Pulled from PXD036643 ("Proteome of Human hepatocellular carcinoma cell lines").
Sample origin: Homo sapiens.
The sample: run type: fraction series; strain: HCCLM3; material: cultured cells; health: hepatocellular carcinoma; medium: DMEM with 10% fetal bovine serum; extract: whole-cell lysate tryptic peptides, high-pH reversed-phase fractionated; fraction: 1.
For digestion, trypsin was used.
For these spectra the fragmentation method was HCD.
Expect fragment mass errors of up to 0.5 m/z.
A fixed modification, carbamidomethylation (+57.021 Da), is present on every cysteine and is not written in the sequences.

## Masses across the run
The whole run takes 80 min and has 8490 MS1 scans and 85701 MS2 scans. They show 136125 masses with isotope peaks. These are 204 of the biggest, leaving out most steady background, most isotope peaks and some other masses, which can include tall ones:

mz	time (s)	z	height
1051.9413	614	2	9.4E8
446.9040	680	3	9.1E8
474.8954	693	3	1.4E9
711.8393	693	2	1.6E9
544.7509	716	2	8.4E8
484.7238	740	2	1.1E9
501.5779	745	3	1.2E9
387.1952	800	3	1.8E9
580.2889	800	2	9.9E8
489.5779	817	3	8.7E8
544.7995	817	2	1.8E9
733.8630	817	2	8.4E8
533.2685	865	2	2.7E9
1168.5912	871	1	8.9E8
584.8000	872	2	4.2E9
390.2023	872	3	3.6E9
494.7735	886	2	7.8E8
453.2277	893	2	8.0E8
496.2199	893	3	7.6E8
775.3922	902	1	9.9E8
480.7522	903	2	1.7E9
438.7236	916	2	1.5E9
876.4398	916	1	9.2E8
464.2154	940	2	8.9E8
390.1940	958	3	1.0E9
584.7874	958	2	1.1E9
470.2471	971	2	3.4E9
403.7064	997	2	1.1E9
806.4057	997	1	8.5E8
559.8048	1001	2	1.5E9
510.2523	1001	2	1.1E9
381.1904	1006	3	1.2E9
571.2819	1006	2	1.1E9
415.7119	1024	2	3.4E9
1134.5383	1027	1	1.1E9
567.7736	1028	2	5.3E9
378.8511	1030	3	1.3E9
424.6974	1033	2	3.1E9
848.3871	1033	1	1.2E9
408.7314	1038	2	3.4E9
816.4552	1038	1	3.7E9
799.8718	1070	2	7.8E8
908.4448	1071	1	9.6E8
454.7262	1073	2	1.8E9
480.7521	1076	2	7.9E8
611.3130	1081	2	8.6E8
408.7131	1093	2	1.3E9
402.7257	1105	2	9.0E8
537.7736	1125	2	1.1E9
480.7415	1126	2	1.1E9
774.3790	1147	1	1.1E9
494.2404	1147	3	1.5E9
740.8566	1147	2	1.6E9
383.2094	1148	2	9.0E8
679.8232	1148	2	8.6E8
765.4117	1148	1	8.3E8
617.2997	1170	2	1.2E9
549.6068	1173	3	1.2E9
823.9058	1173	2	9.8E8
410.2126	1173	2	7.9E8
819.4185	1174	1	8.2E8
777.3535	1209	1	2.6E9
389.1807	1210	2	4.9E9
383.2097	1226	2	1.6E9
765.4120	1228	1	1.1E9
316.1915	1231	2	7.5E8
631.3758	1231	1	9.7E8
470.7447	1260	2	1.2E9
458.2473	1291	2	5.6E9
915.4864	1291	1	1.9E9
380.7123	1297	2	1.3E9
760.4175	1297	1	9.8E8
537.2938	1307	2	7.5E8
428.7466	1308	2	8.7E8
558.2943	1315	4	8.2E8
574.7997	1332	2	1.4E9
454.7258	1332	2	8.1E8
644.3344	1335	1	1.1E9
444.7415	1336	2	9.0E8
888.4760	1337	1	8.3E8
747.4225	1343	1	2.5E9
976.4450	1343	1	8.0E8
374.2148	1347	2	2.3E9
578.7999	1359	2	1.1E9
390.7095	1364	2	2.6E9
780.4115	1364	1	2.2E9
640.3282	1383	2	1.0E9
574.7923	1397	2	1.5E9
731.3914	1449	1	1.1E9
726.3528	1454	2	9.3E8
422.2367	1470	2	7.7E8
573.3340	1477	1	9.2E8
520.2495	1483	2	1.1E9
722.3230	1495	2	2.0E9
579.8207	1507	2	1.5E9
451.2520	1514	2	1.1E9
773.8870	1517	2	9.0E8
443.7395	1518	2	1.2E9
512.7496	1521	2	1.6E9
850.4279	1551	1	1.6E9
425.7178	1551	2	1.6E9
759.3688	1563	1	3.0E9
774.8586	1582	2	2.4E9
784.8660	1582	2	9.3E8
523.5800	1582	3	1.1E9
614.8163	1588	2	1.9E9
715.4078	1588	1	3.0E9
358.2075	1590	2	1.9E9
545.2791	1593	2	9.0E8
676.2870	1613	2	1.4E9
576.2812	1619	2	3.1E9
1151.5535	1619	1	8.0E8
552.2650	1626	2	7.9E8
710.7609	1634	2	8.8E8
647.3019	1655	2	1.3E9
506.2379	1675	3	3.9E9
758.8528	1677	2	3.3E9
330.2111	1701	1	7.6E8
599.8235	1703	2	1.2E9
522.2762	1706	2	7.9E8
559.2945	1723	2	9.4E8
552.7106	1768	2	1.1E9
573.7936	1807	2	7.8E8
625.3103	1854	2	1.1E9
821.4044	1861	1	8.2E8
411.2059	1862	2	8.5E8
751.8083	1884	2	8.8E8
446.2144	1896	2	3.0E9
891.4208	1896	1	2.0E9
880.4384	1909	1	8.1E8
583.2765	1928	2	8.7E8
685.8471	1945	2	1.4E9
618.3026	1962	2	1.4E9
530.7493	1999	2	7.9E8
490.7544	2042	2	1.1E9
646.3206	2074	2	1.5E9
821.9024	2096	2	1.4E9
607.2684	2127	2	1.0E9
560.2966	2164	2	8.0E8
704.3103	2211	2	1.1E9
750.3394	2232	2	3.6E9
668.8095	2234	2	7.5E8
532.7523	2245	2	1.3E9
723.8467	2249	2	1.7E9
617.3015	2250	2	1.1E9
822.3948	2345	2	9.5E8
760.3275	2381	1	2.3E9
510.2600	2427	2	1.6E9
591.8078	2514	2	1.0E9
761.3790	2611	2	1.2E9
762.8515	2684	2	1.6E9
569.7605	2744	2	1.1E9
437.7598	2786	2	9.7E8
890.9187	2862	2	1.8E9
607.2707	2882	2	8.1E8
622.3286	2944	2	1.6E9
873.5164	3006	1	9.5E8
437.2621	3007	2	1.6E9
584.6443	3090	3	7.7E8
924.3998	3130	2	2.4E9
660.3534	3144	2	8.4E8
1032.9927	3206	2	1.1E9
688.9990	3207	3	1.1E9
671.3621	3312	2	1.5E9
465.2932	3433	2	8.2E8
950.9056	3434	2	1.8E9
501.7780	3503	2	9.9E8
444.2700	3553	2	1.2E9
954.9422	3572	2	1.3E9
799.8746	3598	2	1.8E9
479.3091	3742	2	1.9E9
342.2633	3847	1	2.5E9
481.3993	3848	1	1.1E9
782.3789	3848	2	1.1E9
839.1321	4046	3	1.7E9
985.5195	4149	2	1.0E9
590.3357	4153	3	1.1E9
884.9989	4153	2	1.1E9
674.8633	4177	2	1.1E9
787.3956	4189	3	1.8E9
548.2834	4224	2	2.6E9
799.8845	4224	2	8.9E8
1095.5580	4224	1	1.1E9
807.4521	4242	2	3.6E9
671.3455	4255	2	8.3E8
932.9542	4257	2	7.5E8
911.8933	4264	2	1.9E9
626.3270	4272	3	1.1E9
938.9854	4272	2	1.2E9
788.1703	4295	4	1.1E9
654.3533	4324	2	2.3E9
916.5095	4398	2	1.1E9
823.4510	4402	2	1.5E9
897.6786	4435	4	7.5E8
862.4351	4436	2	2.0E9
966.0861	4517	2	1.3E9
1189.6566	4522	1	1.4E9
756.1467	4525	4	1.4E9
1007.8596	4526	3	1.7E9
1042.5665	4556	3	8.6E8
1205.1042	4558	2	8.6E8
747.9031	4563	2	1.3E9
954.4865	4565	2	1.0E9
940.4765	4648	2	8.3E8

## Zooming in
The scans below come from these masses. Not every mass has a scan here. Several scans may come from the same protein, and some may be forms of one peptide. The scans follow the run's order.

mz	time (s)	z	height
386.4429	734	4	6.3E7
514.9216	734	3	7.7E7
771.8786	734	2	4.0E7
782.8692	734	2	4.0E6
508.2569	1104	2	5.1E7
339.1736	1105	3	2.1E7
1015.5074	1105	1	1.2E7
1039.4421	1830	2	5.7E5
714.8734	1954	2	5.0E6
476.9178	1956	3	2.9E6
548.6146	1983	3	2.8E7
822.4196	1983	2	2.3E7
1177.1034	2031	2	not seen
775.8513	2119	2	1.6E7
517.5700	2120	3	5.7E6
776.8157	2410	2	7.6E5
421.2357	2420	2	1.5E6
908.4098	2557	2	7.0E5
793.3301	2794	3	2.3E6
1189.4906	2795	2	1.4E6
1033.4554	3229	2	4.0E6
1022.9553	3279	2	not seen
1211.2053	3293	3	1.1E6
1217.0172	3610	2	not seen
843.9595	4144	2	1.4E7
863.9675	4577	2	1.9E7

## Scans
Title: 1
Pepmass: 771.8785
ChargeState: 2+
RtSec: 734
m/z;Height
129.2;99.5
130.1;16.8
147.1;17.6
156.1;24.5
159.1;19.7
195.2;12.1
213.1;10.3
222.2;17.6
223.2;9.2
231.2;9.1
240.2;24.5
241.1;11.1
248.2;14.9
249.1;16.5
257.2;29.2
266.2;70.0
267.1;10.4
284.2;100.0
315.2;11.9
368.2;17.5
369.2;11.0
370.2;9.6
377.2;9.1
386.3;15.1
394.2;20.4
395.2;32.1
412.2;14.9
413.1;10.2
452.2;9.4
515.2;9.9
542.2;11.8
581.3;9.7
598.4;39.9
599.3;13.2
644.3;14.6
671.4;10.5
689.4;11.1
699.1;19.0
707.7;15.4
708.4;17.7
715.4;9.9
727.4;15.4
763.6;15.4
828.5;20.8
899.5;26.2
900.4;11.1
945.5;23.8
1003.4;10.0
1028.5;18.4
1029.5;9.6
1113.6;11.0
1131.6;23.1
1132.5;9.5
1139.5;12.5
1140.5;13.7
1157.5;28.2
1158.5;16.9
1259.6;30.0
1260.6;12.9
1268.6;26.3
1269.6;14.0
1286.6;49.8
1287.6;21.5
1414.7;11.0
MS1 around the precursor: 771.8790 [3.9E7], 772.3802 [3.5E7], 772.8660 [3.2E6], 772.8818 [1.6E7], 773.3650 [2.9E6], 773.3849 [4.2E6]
Interpreted peaks:
y1 +K: 147.1
y2 +H: 284.2
y3 +Q: 412.2
y4 +W: 598.4
y5 +E: 727.4
y6 +T: 828.5
y7 +A: 899.5
y8 +E: 1028.5
y9 +E: 1157.5
y10 +E: 1286.6
y11 +K: 1414.7
b2 +KK: 257.2
b3 +E: 386.3
b4 +E: 515.2
b5 +E: 644.3
b6 +A: 715.4
b8 +TE: 945.5
b9 +W: 1131.6
b10 +Q: 1259.6
y1-H2O: 129.2
y2-H2O: 266.2
y3-H2O: 394.2
y3-NH3: 395.2
y4-NH3: 581.3
y9-H2O: 1139.5
y9-NH3: 1140.5
y10-H2O: 1268.6
b2-NH3: 240.2
b3-H2O: 368.2
b9-H2O: 1113.6
b11 2+ or y11-H2O 2+: 699.1
imm W: 159.1
y4 isotope: 599.3
y7 isotope: 900.4
y8 isotope: 1029.5
b9 isotope: 1132.5
y9 isotope: 1158.5
b10 isotope: 1260.6
y10 isotope: 1287.6
Potential peptides:
1. KKEEEATEWQHK | high

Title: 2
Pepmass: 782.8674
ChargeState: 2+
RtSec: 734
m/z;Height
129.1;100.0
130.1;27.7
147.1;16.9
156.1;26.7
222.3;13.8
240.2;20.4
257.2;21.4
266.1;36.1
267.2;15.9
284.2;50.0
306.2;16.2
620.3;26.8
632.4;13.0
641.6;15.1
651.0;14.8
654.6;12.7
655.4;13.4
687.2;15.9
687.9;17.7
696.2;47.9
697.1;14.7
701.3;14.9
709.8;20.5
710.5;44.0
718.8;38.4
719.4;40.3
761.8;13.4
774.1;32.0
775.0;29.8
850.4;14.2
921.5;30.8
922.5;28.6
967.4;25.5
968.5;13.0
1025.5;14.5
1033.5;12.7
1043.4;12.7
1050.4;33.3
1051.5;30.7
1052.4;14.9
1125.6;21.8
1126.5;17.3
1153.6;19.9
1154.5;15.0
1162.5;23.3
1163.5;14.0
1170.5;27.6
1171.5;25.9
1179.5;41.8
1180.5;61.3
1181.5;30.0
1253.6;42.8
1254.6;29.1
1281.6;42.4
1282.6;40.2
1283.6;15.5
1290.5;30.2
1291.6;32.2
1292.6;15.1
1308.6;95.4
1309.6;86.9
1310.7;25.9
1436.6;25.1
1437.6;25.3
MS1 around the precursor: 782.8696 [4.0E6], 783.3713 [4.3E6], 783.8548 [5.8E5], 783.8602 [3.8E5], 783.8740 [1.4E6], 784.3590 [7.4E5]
Against scan 1, the neutral mass is about 21.98 Da heavier. The peaks in common include that scan's b2, y1 and y2. Moved by the same mass: scan 1's b8 to 967.4, b9 to 1153.6, b10 to 1281.6, y6 to 850.4, y7 to 921.5.
Interpreted peaks:
y1 +K: 147.1
y2 +H: 284.2
y6: 850.4
y7 +A: 921.5
y8 +E: 1050.4
y9 +E: 1179.5
y10 +E: 1308.6
y11 +K: 1436.6
y11 2+: 718.8
b2 +KK: 257.2
b8: 967.4
b9 +W: 1153.6
b10 +Q: 1281.6
y1-H2O: 129.1
y2-H2O: 266.1
y8-NH3: 1033.5
y9-NH3: 1162.5
y10-NH3: 1291.6
b2-NH3: 240.2
a9: 1125.6
precursor-H2O 2+: 774.1
b8 isotope: 968.5
b9 isotope: 1154.5
y9-NH3 isotope: 1163.5
b10 isotope: 1282.6
y10-NH3 isotope: 1292.6
y10 isotope: 1309.6
y11 isotope: 1437.6
Potential peptides:
1. KKEEEATEWQHK, carrying a sodium ion in place of a proton (+21.982 Da) at an undetermined site | fairly high

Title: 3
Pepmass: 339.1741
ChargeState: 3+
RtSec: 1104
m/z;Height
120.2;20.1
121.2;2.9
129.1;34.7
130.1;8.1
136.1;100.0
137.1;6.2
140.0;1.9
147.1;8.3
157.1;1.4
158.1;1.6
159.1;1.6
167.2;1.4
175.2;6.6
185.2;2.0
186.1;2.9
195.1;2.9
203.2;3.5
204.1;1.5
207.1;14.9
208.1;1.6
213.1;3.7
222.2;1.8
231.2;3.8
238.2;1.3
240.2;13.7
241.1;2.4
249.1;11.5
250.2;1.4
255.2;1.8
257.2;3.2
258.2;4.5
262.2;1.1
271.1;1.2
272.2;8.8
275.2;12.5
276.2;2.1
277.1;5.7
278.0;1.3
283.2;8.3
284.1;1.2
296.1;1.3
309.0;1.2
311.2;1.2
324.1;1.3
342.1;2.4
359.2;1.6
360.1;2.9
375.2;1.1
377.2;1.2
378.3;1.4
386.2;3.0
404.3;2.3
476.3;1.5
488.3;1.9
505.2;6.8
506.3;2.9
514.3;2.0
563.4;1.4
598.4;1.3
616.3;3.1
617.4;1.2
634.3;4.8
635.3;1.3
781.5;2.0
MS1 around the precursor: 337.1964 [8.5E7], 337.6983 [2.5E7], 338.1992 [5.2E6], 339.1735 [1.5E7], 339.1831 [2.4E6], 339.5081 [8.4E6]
Interpreted peaks:
y1 +K: 147.1
y2 +K: 275.2
y3 +E: 404.3
y4 +T: 505.2
y5 +E: 634.3
y6 +F: 781.5
y1-H2O: 129.1
y2-H2O: 257.2
y2-NH3: 258.2
y3-H2O: 386.2
y5-H2O: 616.3
a2: 207.1
imm F: 120.2
imm Y: 136.1
y4 isotope: 506.3
y5-H2O isotope: 617.4
y5 isotope: 635.3
Potential peptides:
1. AYFETEKK | fairly high

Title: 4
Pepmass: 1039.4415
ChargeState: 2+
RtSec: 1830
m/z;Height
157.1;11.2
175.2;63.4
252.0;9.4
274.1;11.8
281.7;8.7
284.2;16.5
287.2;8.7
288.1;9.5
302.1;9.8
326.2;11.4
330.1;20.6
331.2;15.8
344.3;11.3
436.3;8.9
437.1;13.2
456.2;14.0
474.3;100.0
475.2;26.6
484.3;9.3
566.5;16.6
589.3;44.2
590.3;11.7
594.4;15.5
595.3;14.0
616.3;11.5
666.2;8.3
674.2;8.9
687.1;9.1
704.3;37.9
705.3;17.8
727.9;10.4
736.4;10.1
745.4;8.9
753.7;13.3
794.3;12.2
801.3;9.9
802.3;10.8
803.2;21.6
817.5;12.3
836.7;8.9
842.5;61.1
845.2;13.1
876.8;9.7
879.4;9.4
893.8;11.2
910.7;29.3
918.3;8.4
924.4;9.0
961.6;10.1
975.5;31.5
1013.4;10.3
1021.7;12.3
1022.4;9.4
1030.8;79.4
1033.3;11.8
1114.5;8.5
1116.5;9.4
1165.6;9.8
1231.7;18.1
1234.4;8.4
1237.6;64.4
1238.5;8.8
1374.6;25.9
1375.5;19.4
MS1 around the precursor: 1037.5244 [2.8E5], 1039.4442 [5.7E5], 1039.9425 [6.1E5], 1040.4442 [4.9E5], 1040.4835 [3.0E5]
Interpreted peaks:
y1 +R: 175.2
y2 +V: 274.1
y4 +LS: 474.3
y5 +D: 589.3
y6 +D: 704.3
y9 +GHD: 1013.4
y12 2+ +NYG: 674.2
y16 2+: 910.7
b3 +EEA: 330.1
b5 +IE(+21.98): 594.4
b7 +HN: 845.2
b12: 1374.6
y1-H2O: 157.1
y4-H2O: 456.2
y7-H2O: 801.3
y7-NH3: 802.3
a3: 302.1
precursor-H2O 2+: 1030.8
y4 isotope: 475.2
y5 isotope: 590.3
y6 isotope: 705.3
b12 isotope: 1375.5
Potential peptides:
1. EEAIEHNYGGHDDDLSVR, carrying a sodium ion in place of a proton (+21.982 Da) at an undetermined site | fairly high

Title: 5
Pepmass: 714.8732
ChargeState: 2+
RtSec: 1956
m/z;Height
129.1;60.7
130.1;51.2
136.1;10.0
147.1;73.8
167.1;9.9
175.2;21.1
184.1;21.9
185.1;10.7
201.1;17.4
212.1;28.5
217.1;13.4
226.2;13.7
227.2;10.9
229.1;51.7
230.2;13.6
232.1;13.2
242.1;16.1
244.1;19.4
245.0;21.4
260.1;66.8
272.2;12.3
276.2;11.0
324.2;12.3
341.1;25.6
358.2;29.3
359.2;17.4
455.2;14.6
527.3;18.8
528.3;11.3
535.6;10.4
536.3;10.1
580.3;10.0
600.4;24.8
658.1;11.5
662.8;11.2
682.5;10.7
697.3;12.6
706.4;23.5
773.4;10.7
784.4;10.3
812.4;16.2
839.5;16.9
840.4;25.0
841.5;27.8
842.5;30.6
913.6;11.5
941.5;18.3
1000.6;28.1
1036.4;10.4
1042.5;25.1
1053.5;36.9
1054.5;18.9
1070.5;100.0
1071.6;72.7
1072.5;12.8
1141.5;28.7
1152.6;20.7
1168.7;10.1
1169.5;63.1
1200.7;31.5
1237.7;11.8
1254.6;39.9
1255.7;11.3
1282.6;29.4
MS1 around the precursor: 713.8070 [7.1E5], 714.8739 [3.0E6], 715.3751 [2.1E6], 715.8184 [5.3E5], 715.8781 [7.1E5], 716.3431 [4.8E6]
Interpreted peaks:
y1 +K: 147.1
y2 +L: 260.1
y6: 773.4
y8 +NL: 1000.6
y9 +A: 1071.6
y9 2+: 536.3
y10 +E: 1200.7
y11 2+ +N: 658.1
b2 +NN: 229.1
b3 +E: 358.2
b7: 812.4
b8 +E: 941.5
b9 +E: 1070.5
b10 +V: 1169.5
b11 +L: 1282.6
y1-H2O: 129.1
y2-H2O: 242.1
b2-NH3: 212.1
b3-NH3: 341.1
b9-NH3: 1053.5
b10-NH3: 1152.6
a2: 201.1
a7: 784.4
a9: 1042.5
a10: 1141.5
y9 isotope: 1072.5
Potential peptides:
1. NNEANLREEVLK | high

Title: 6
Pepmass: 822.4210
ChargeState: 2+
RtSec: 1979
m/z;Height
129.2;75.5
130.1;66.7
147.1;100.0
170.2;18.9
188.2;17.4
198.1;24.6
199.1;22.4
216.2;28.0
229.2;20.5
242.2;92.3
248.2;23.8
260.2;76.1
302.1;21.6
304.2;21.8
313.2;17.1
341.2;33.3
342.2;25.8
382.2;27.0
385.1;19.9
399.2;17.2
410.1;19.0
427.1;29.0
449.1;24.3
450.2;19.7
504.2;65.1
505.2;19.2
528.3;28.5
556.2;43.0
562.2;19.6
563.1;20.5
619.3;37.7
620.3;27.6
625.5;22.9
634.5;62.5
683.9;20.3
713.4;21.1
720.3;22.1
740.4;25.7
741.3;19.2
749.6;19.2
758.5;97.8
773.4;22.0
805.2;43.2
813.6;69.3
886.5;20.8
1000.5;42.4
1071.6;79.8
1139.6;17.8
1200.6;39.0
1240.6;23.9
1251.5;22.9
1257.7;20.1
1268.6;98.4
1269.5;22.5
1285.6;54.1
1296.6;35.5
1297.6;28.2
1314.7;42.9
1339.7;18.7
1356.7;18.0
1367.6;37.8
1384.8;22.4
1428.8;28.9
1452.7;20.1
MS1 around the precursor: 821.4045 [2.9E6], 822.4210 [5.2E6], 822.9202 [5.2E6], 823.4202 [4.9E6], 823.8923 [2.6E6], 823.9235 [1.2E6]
Relative to scan 5, the neutral mass is about 215.10 Da heavier. Shared peaks include that scan's y1, y2, y6, y8, y9 and y10. Moved by the same mass: that scan's b9 to 1285.6 (b11 here), b10 to 1384.8 (b12 here).
Interpreted peaks:
y1 +K: 147.1
y2 +L: 260.2
y6: 773.4
y7 +L: 886.5
y8 +N: 1000.5
y9 +A: 1071.6
y10 +E: 1200.6
y11 +N: 1314.7
y12 +N: 1428.8
b2 +QS: 216.2
b11: 1285.6
b12 +V: 1384.8
y1-H2O: 129.2
y2-H2O: 242.2
y3-H2O: 341.2
b2-H2O: 198.1
b3-NH3: 313.2
b4-NH3: 427.1
b5-NH3: 556.2
b11-NH3: 1268.6
b12-NH3: 1367.6
a2: 188.2
a3: 302.1
a12: 1356.7
b7-H2O or b13-H2O 2+: 740.4
b13 2+ or y13-H2O 2+: 749.6
y13 2+ or b7: 758.5
precursor-H2O 2+: 813.6
b11-NH3 isotope: 1269.5
Potential peptides:
1. QSNNEANLREEVLK | high

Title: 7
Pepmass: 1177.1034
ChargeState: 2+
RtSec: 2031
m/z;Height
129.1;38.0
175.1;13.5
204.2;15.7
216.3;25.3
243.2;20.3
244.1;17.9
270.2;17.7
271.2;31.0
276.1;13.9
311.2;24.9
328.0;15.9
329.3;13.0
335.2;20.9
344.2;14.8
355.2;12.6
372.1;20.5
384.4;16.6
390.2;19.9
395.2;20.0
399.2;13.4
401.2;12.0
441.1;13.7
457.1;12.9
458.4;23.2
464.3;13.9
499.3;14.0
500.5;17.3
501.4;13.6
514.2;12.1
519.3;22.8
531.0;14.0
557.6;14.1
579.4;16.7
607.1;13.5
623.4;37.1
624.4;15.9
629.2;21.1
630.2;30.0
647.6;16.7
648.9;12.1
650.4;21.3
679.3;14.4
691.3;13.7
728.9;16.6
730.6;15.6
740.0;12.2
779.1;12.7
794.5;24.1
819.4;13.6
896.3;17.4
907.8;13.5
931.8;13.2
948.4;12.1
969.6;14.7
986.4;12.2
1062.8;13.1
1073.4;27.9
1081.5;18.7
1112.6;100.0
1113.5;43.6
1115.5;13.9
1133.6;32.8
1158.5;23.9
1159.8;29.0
Interpreted peaks: -
Potential peptides: unassigned

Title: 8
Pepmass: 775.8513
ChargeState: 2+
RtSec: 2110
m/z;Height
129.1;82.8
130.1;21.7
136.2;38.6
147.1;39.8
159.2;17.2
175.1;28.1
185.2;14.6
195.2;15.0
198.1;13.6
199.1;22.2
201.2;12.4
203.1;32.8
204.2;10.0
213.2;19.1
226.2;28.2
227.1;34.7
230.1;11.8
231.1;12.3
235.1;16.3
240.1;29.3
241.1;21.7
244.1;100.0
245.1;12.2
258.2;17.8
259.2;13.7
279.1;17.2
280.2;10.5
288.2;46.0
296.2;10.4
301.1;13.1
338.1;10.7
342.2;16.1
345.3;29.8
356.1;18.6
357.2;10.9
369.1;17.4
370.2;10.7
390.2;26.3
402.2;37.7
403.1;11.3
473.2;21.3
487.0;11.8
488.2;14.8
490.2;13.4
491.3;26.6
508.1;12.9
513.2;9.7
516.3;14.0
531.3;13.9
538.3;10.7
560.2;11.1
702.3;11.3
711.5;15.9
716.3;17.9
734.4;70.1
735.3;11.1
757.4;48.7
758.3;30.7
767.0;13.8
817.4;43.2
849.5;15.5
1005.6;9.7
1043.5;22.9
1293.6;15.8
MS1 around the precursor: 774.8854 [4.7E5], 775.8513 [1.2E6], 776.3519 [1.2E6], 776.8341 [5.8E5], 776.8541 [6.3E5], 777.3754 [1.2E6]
Interpreted peaks:
y1 +K: 147.1
y2 +P: 244.1
y3 +T: 345.3
y6 +PEY: 734.4
y7 +D: 849.5
y10 +EEW: 1293.6
b2 +KE: 258.2
b4 +EE: 516.3
b5 +W: 702.3
b6 +D: 817.4
b8 +PE: 1043.5
y1-H2O: 129.1
y2-H2O: 226.2
y2-NH3: 227.1
y4-NH3: 491.3
b2-H2O: 240.1
b3-H2O: 369.1
a2: 230.1
a4: 488.2
precursor-H2O 2+: 767.0
imm Y: 136.2
imm W: 159.2
y6 isotope: 735.3
Potential peptides:
1. KEEEWDPEYTPK | high

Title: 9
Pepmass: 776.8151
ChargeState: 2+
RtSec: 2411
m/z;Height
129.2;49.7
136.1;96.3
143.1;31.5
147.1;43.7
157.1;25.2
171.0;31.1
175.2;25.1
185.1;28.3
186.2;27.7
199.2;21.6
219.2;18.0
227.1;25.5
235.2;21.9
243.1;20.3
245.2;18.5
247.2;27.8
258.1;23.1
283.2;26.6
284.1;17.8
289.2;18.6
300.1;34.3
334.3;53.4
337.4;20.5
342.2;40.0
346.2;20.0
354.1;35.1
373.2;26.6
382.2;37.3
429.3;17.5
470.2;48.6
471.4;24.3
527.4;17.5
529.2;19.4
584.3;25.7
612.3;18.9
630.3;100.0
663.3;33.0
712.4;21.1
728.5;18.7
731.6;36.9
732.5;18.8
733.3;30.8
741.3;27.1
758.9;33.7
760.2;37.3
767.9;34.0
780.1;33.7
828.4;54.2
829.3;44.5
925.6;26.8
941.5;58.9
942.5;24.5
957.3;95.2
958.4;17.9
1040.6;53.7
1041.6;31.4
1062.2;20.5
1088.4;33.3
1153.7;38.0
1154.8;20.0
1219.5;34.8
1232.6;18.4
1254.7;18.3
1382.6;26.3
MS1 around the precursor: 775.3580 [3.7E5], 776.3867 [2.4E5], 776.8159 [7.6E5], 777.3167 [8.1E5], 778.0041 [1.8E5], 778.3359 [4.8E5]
Interpreted peaks:
y1 +K: 147.1
y6: 630.3
y9 +PTE: 957.3
y10 +M: 1088.4
y11 +M: 1219.5
y12 +Y: 1382.6
b2 +AV: 171.0
b3 +Y: 334.3
b11: 1232.6
y1-H2O: 129.2
y6-H2O: 612.3
a2: 143.1
y7-H2O or y13 2+: 741.3
precursor-H2O 2+: 767.9
imm Y: 136.1
y9 isotope: 958.4
Potential peptides:
1. AVYMMPTEGDDSSK plus a sodium ion in place of a proton (+21.982 Da), site not determined | fairly high

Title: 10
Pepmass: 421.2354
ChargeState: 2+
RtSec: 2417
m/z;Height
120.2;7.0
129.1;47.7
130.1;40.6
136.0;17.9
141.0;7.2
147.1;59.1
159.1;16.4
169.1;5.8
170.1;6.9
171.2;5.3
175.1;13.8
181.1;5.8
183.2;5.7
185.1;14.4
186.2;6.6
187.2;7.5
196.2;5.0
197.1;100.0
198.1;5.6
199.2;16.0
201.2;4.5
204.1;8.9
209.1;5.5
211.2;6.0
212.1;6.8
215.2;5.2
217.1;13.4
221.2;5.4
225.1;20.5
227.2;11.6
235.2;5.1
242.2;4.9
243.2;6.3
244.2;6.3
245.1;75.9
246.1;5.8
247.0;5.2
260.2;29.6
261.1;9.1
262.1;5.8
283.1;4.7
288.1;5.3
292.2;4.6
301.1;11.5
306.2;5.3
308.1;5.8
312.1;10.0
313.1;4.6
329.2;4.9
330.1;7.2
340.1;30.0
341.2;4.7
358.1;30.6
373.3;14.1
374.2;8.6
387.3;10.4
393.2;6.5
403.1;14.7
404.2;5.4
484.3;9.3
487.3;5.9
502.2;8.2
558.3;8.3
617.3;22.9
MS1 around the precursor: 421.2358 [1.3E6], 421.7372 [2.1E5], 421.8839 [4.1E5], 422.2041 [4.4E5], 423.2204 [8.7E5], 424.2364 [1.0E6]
Interpreted peaks:
y1 +Q: 147.1
y2 +L: 260.2
y3 +L: 373.3
y4 +E: 502.2
b3 +ELP: 340.1
y1-H2O: 129.1
y2-H2O: 242.2
y4-H2O: 484.3
b2-H2O: 225.1
a2: 215.2
a3: 312.1
Potential peptides:
1. ELPELLQ | fairly high

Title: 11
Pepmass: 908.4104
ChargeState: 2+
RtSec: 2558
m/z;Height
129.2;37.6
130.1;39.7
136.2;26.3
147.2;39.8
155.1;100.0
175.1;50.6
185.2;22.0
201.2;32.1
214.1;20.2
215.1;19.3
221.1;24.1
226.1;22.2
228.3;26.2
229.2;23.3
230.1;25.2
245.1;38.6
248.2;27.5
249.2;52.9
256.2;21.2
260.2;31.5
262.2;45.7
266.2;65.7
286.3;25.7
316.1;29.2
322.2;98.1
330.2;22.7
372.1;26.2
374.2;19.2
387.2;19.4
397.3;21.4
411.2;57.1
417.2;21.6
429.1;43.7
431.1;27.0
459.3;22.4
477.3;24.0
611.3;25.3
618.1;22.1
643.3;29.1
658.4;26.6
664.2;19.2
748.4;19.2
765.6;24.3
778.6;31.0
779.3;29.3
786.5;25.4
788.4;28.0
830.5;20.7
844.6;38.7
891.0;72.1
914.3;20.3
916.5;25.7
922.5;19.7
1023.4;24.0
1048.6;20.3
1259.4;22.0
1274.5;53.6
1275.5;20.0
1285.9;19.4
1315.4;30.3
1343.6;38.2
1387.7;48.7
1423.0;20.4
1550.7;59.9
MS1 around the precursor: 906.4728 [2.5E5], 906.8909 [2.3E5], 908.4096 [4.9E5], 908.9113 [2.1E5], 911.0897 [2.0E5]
Interpreted peaks:
y1 +K: 147.2
y2 +L: 260.2
y3 +N: 374.2
y6 +YEV: 765.6
y7 +E(+21.98): 916.5
y10 +NED: 1274.5
y11 +I: 1387.7
y12 +Y: 1550.7
b2 +HQ: 266.2
b3 +Y: 429.1
b10: 1343.6
y1-H2O: 129.2
y6-NH3: 748.4
b2-H2O: 248.2
b2-NH3: 249.2
b3-H2O: 411.2
a8: 1023.4
imm Y: 136.2
y10 isotope: 1275.5
Potential peptides:
1. HQYINEDEYEVNLK with a sodium ion in place of a proton (+21.982 Da) (unlocalised) | fairly high

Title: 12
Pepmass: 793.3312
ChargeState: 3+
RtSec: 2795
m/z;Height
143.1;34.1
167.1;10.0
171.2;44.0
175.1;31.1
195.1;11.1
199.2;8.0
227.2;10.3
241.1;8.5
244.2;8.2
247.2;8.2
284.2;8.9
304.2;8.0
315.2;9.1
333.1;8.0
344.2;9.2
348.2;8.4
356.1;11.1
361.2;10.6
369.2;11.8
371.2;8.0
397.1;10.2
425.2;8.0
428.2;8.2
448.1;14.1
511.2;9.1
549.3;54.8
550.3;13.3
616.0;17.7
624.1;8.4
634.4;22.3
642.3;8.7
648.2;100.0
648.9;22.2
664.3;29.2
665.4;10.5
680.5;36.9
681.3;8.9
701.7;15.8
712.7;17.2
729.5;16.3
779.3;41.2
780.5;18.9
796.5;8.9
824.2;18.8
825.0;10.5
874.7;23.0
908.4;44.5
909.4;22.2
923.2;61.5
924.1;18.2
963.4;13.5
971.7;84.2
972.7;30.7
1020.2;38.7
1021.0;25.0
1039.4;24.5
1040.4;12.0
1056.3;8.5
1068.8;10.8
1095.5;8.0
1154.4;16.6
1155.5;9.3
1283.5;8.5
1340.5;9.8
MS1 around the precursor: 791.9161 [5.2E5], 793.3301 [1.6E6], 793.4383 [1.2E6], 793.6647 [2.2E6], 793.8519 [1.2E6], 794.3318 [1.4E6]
Interpreted peaks:
y1 +R: 175.1
y2 +W: 361.2
y4 +TS: 549.3
y5 +D: 664.3
y6 +D: 779.3
y7 +E: 908.4
y8 +M: 1039.4
y9 +D: 1154.4
y10 +E: 1283.5
y10 2+: 642.3
b2 +VA: 171.2
b3 +L: 284.2
b4 +S: 371.2
b11: 1095.5
a2: 143.1
y3 or b9 2+: 448.1
y4 isotope: 550.3
y5 isotope: 665.4
y6 isotope: 780.5
y7 isotope: 909.4
y8 isotope: 1040.4
y9 isotope: 1155.5
Potential peptides:
1. VALSDGHNTAEEDMEDDTSWR | high

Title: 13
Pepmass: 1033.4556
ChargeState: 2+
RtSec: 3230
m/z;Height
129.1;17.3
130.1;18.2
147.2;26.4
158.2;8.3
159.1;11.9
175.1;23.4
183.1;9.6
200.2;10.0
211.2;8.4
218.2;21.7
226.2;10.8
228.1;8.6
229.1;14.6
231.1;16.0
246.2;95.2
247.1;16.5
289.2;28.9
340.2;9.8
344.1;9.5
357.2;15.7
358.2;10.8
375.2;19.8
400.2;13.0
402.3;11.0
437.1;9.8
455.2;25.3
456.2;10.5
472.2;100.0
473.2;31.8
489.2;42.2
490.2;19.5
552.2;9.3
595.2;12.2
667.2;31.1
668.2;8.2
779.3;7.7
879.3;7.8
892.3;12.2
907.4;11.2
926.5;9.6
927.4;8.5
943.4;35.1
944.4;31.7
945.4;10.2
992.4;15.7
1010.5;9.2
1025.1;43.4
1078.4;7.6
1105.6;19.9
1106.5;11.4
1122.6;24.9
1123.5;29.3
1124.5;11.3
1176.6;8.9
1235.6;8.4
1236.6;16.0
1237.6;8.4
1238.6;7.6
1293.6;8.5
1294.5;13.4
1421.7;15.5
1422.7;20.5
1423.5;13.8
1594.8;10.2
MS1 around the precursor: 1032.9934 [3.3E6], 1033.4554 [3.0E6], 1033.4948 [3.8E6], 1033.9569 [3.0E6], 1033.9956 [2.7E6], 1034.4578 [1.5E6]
Interpreted peaks: -
Potential peptides: unassigned

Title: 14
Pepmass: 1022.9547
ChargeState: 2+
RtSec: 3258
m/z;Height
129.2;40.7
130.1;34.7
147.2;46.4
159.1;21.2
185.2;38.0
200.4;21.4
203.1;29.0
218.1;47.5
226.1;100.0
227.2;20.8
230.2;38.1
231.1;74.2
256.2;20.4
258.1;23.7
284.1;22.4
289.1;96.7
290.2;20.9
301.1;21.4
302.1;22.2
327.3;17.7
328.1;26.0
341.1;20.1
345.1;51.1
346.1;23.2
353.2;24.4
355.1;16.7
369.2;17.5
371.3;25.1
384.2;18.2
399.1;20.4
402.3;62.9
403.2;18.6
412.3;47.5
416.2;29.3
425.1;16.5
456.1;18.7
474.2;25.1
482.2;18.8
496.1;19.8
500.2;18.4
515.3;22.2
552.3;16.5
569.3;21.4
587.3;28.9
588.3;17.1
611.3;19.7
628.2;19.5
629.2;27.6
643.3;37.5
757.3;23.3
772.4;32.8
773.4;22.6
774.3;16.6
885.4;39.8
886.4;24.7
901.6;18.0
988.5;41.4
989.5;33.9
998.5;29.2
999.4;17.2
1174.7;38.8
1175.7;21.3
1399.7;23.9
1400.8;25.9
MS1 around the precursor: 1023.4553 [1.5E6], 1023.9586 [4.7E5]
Interpreted peaks:
y1 +K: 147.2
y2 +A: 218.1
y3 +A: 289.1
y4 +I: 402.3
y5 +L: 515.3
y6 +Q: 643.3
y7 +E: 772.4
y8 +E: 901.6
y9 +S: 988.5
y10 +W: 1174.7
y12 +PQ: 1399.7
b2 +DD: 231.1
b3 +A: 302.1
b4 +N: 416.2
y1-H2O: 129.2
y4-H2O: 384.2
b3-H2O: 284.1
b4-NH3: 399.1
b6-H2O: 628.2
b6-NH3: 629.2
a2: 203.1
imm W: 159.1
y4 isotope: 403.2
y10 isotope: 1175.7
y12 isotope: 1400.8
Potential peptides:
1. DDANN(+0.98)DPQWSEEQLIAAK | medium
2. DDAN(+0.98)NDPQWSEEQLIAAK | very low

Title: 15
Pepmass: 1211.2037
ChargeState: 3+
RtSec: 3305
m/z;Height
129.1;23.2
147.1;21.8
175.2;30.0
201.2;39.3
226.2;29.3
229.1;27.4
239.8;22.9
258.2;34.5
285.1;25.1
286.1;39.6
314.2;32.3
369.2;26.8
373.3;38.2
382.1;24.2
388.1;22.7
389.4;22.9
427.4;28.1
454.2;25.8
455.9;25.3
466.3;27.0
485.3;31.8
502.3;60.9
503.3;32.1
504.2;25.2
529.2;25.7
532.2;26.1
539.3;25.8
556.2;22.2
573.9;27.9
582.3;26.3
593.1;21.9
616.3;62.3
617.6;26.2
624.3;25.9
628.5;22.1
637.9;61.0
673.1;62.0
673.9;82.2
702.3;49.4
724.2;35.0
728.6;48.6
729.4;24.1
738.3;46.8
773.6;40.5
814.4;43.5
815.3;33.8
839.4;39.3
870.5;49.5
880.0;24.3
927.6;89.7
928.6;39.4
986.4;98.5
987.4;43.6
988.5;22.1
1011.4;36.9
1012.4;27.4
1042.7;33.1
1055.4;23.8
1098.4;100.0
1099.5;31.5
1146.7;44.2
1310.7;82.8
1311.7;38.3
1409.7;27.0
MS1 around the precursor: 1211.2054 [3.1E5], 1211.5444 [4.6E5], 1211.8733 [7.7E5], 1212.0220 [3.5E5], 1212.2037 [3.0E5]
Interpreted peaks:
y1 +K: 147.1
y3 +LE: 389.4
y4 +L: 502.3
y6 +AE: 702.3
y7 +A: 773.6
y8 +P: 870.5
y9 +G: 927.6
y10 +D: 1042.7
y29 2+: 1409.7
b3 +RPQ: 382.1
b4 +F: 529.2
b5 +S: 616.3
b7 +PT: 814.4
b9 +GD: 986.4
b10 +C: 1146.7
b10 2+: 573.9
b11 2+ +Q: 637.9
b17 2+: 880.0
a2: 226.2
a1 or y1-H2O: 129.1
y9 isotope: 928.6
b9 isotope: 987.4
Potential peptides:
1. RPQFSPTGDCQAEAAAAAN(+0.98)GTGGEEDDGPAAELLEK | fairly high
2. RPQFSPTGDCQ(+0.98)AEAAAAANGTGGEEDDGPAAELLEK | very low

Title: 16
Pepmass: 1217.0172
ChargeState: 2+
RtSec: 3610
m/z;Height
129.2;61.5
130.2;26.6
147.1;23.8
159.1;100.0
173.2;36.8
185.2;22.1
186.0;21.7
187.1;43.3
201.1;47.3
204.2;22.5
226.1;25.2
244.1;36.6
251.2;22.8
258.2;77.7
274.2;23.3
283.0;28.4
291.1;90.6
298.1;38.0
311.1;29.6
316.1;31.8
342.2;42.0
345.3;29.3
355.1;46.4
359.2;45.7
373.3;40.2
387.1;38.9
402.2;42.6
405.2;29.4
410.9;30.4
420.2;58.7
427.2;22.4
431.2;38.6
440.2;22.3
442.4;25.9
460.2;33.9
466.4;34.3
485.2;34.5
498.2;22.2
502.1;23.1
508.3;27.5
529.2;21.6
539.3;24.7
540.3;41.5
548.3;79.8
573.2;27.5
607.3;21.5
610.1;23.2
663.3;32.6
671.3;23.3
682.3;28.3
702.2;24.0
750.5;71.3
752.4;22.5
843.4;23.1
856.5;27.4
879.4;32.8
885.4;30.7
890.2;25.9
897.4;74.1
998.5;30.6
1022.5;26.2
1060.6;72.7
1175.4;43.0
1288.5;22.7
Interpreted peaks:
y1 +K: 147.1
y2 +G: 204.2
y3 +S: 291.1
y4 +E: 420.2
y5 +K: 548.3
y6 +D: 663.3
y7 +S: 750.5
y8 +F: 897.4
y9 +Y: 1060.6
y10 +D: 1175.4
y11 +L: 1288.5
b2 +AE: 201.1
b3 +G: 258.2
b4 +E: 387.1
b5 +W: 573.2
b6 +E: 702.2
y3-NH3: 274.2
y12-H2O 2+: 671.3
a2: 173.2
imm W: 159.1
Potential peptides:
1. AEGEWEDQEALDYFSDKESGK | high

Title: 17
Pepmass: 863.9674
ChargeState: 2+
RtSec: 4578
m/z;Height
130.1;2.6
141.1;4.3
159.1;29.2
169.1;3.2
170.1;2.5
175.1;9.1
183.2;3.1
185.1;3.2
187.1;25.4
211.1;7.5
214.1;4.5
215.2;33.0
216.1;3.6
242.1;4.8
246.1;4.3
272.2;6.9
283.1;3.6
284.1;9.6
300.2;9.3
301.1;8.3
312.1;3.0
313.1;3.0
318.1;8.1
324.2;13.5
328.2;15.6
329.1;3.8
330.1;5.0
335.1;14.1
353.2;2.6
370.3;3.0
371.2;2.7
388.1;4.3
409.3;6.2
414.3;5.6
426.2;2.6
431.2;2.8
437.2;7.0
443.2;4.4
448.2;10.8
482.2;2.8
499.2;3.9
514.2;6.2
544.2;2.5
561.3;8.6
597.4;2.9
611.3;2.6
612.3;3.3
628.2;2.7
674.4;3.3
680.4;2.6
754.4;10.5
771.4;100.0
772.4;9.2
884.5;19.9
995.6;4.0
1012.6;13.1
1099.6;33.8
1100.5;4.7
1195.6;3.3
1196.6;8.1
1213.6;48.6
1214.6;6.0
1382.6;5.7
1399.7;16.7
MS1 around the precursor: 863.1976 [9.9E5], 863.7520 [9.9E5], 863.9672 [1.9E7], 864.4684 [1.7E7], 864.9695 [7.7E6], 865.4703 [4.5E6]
Interpreted peaks:
y1 +R: 175.1
y2 +C: 335.1
y3 +I: 448.2
y4 +L: 561.3
y5 +L: 674.4
y6 +P: 771.4
y7 +I: 884.5
y8 +Q: 1012.6
y9 +S: 1099.6
y10 +N: 1213.6
y11 +W: 1399.7
b2 +DV: 215.2
b3 +L: 328.2
b4 +W: 514.2
b5 +N: 628.2
y2-NH3: 318.1
y3-NH3: 431.2
y4-NH3: 544.2
y6-NH3: 754.4
y8-NH3: 995.6
y10-H2O: 1195.6
y10-NH3: 1196.6
y11-NH3: 1382.6
b5-NH3: 611.3
a2: 187.1
a3: 300.2
imm W: 159.1
y6 isotope: 772.4
y9 isotope: 1100.5
y10 isotope: 1214.6
Potential peptides:
1. DVLWNSQIPLLICR | high

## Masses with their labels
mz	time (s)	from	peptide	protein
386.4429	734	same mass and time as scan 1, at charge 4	KKEEEATEWQHK	RDX
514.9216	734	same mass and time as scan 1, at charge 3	KKEEEATEWQHK	RDX
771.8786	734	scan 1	KKEEEATEWQHK	RDX
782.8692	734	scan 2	KKEEEATEWQHK plus a sodium ion in place of a proton (+21.982 Da), site not determined	RDX
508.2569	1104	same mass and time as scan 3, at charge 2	AYFETEKK	-
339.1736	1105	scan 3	AYFETEKK	-
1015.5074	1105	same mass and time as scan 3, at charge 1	AYFETEKK	-
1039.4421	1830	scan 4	EEAIEHNYGGHDDDLSVR and a sodium ion in place of a proton (+21.982 Da), position not fixed by the fragments	USP7
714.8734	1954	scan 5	NNEANLREEVLK	PDCD6IP
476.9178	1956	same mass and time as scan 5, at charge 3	NNEANLREEVLK	PDCD6IP
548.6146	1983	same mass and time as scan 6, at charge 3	QSNNEANLREEVLK	PDCD6IP
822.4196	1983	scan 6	QSNNEANLREEVLK	PDCD6IP
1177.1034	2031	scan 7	unassigned	-
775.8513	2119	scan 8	KEEEWDPEYTPK	BCLAF1
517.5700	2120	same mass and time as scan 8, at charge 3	KEEEWDPEYTPK	BCLAF1
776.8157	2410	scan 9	AVYMMPTEGDDSSK + a sodium ion in place of a proton (+21.982 Da) (site open)	USP7
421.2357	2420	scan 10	ELPELLQ	PDCD6IP
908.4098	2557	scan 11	HQYINEDEYEVNLK + a sodium ion in place of a proton (+21.982 Da) (site open)	USP7
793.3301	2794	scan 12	VALSDGHNTAEEDMEDDTSWR	USP7
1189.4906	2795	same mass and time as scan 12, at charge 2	VALSDGHNTAEEDMEDDTSWR	USP7
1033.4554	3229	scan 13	unassigned	-
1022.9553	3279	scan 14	DDANN(+0.98)DPQWSEEQLIAAK (site uncertain)	PAICS
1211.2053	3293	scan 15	RPQFSPTGDCQAEAAAAAN(+0.98)GTGGEEDDGPAAELLEK (site uncertain)	HEATR3
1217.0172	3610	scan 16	AEGEWEDQEALDYFSDKESGK	BCLAF1
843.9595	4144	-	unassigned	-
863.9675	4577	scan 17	DVLWNSQIPLLICR	NAE1

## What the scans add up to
- Scans 4, 9, 11 and 12: 4 peptides of Ubiquitin carboxyl-terminal hydrolase 7 (USP7, Q93009). These scans cover residues 46-66, 241-254, 491-508 and 1048-1061 of its 1102 residues.
- Scans 5, 6 and 10: 3 peptides of Programmed cell death 6-interacting protein (PDCD6IP, Q8WUM4). These scans cover residues 439-445 and 641-654 of its 868 residues.
- Scans 8 and 16: 2 peptides of Bcl-2-associated transcription factor 1 (BCLAF1, Q9NYF8). These scans cover residues 371-391 and 831-842 of its 920 residues.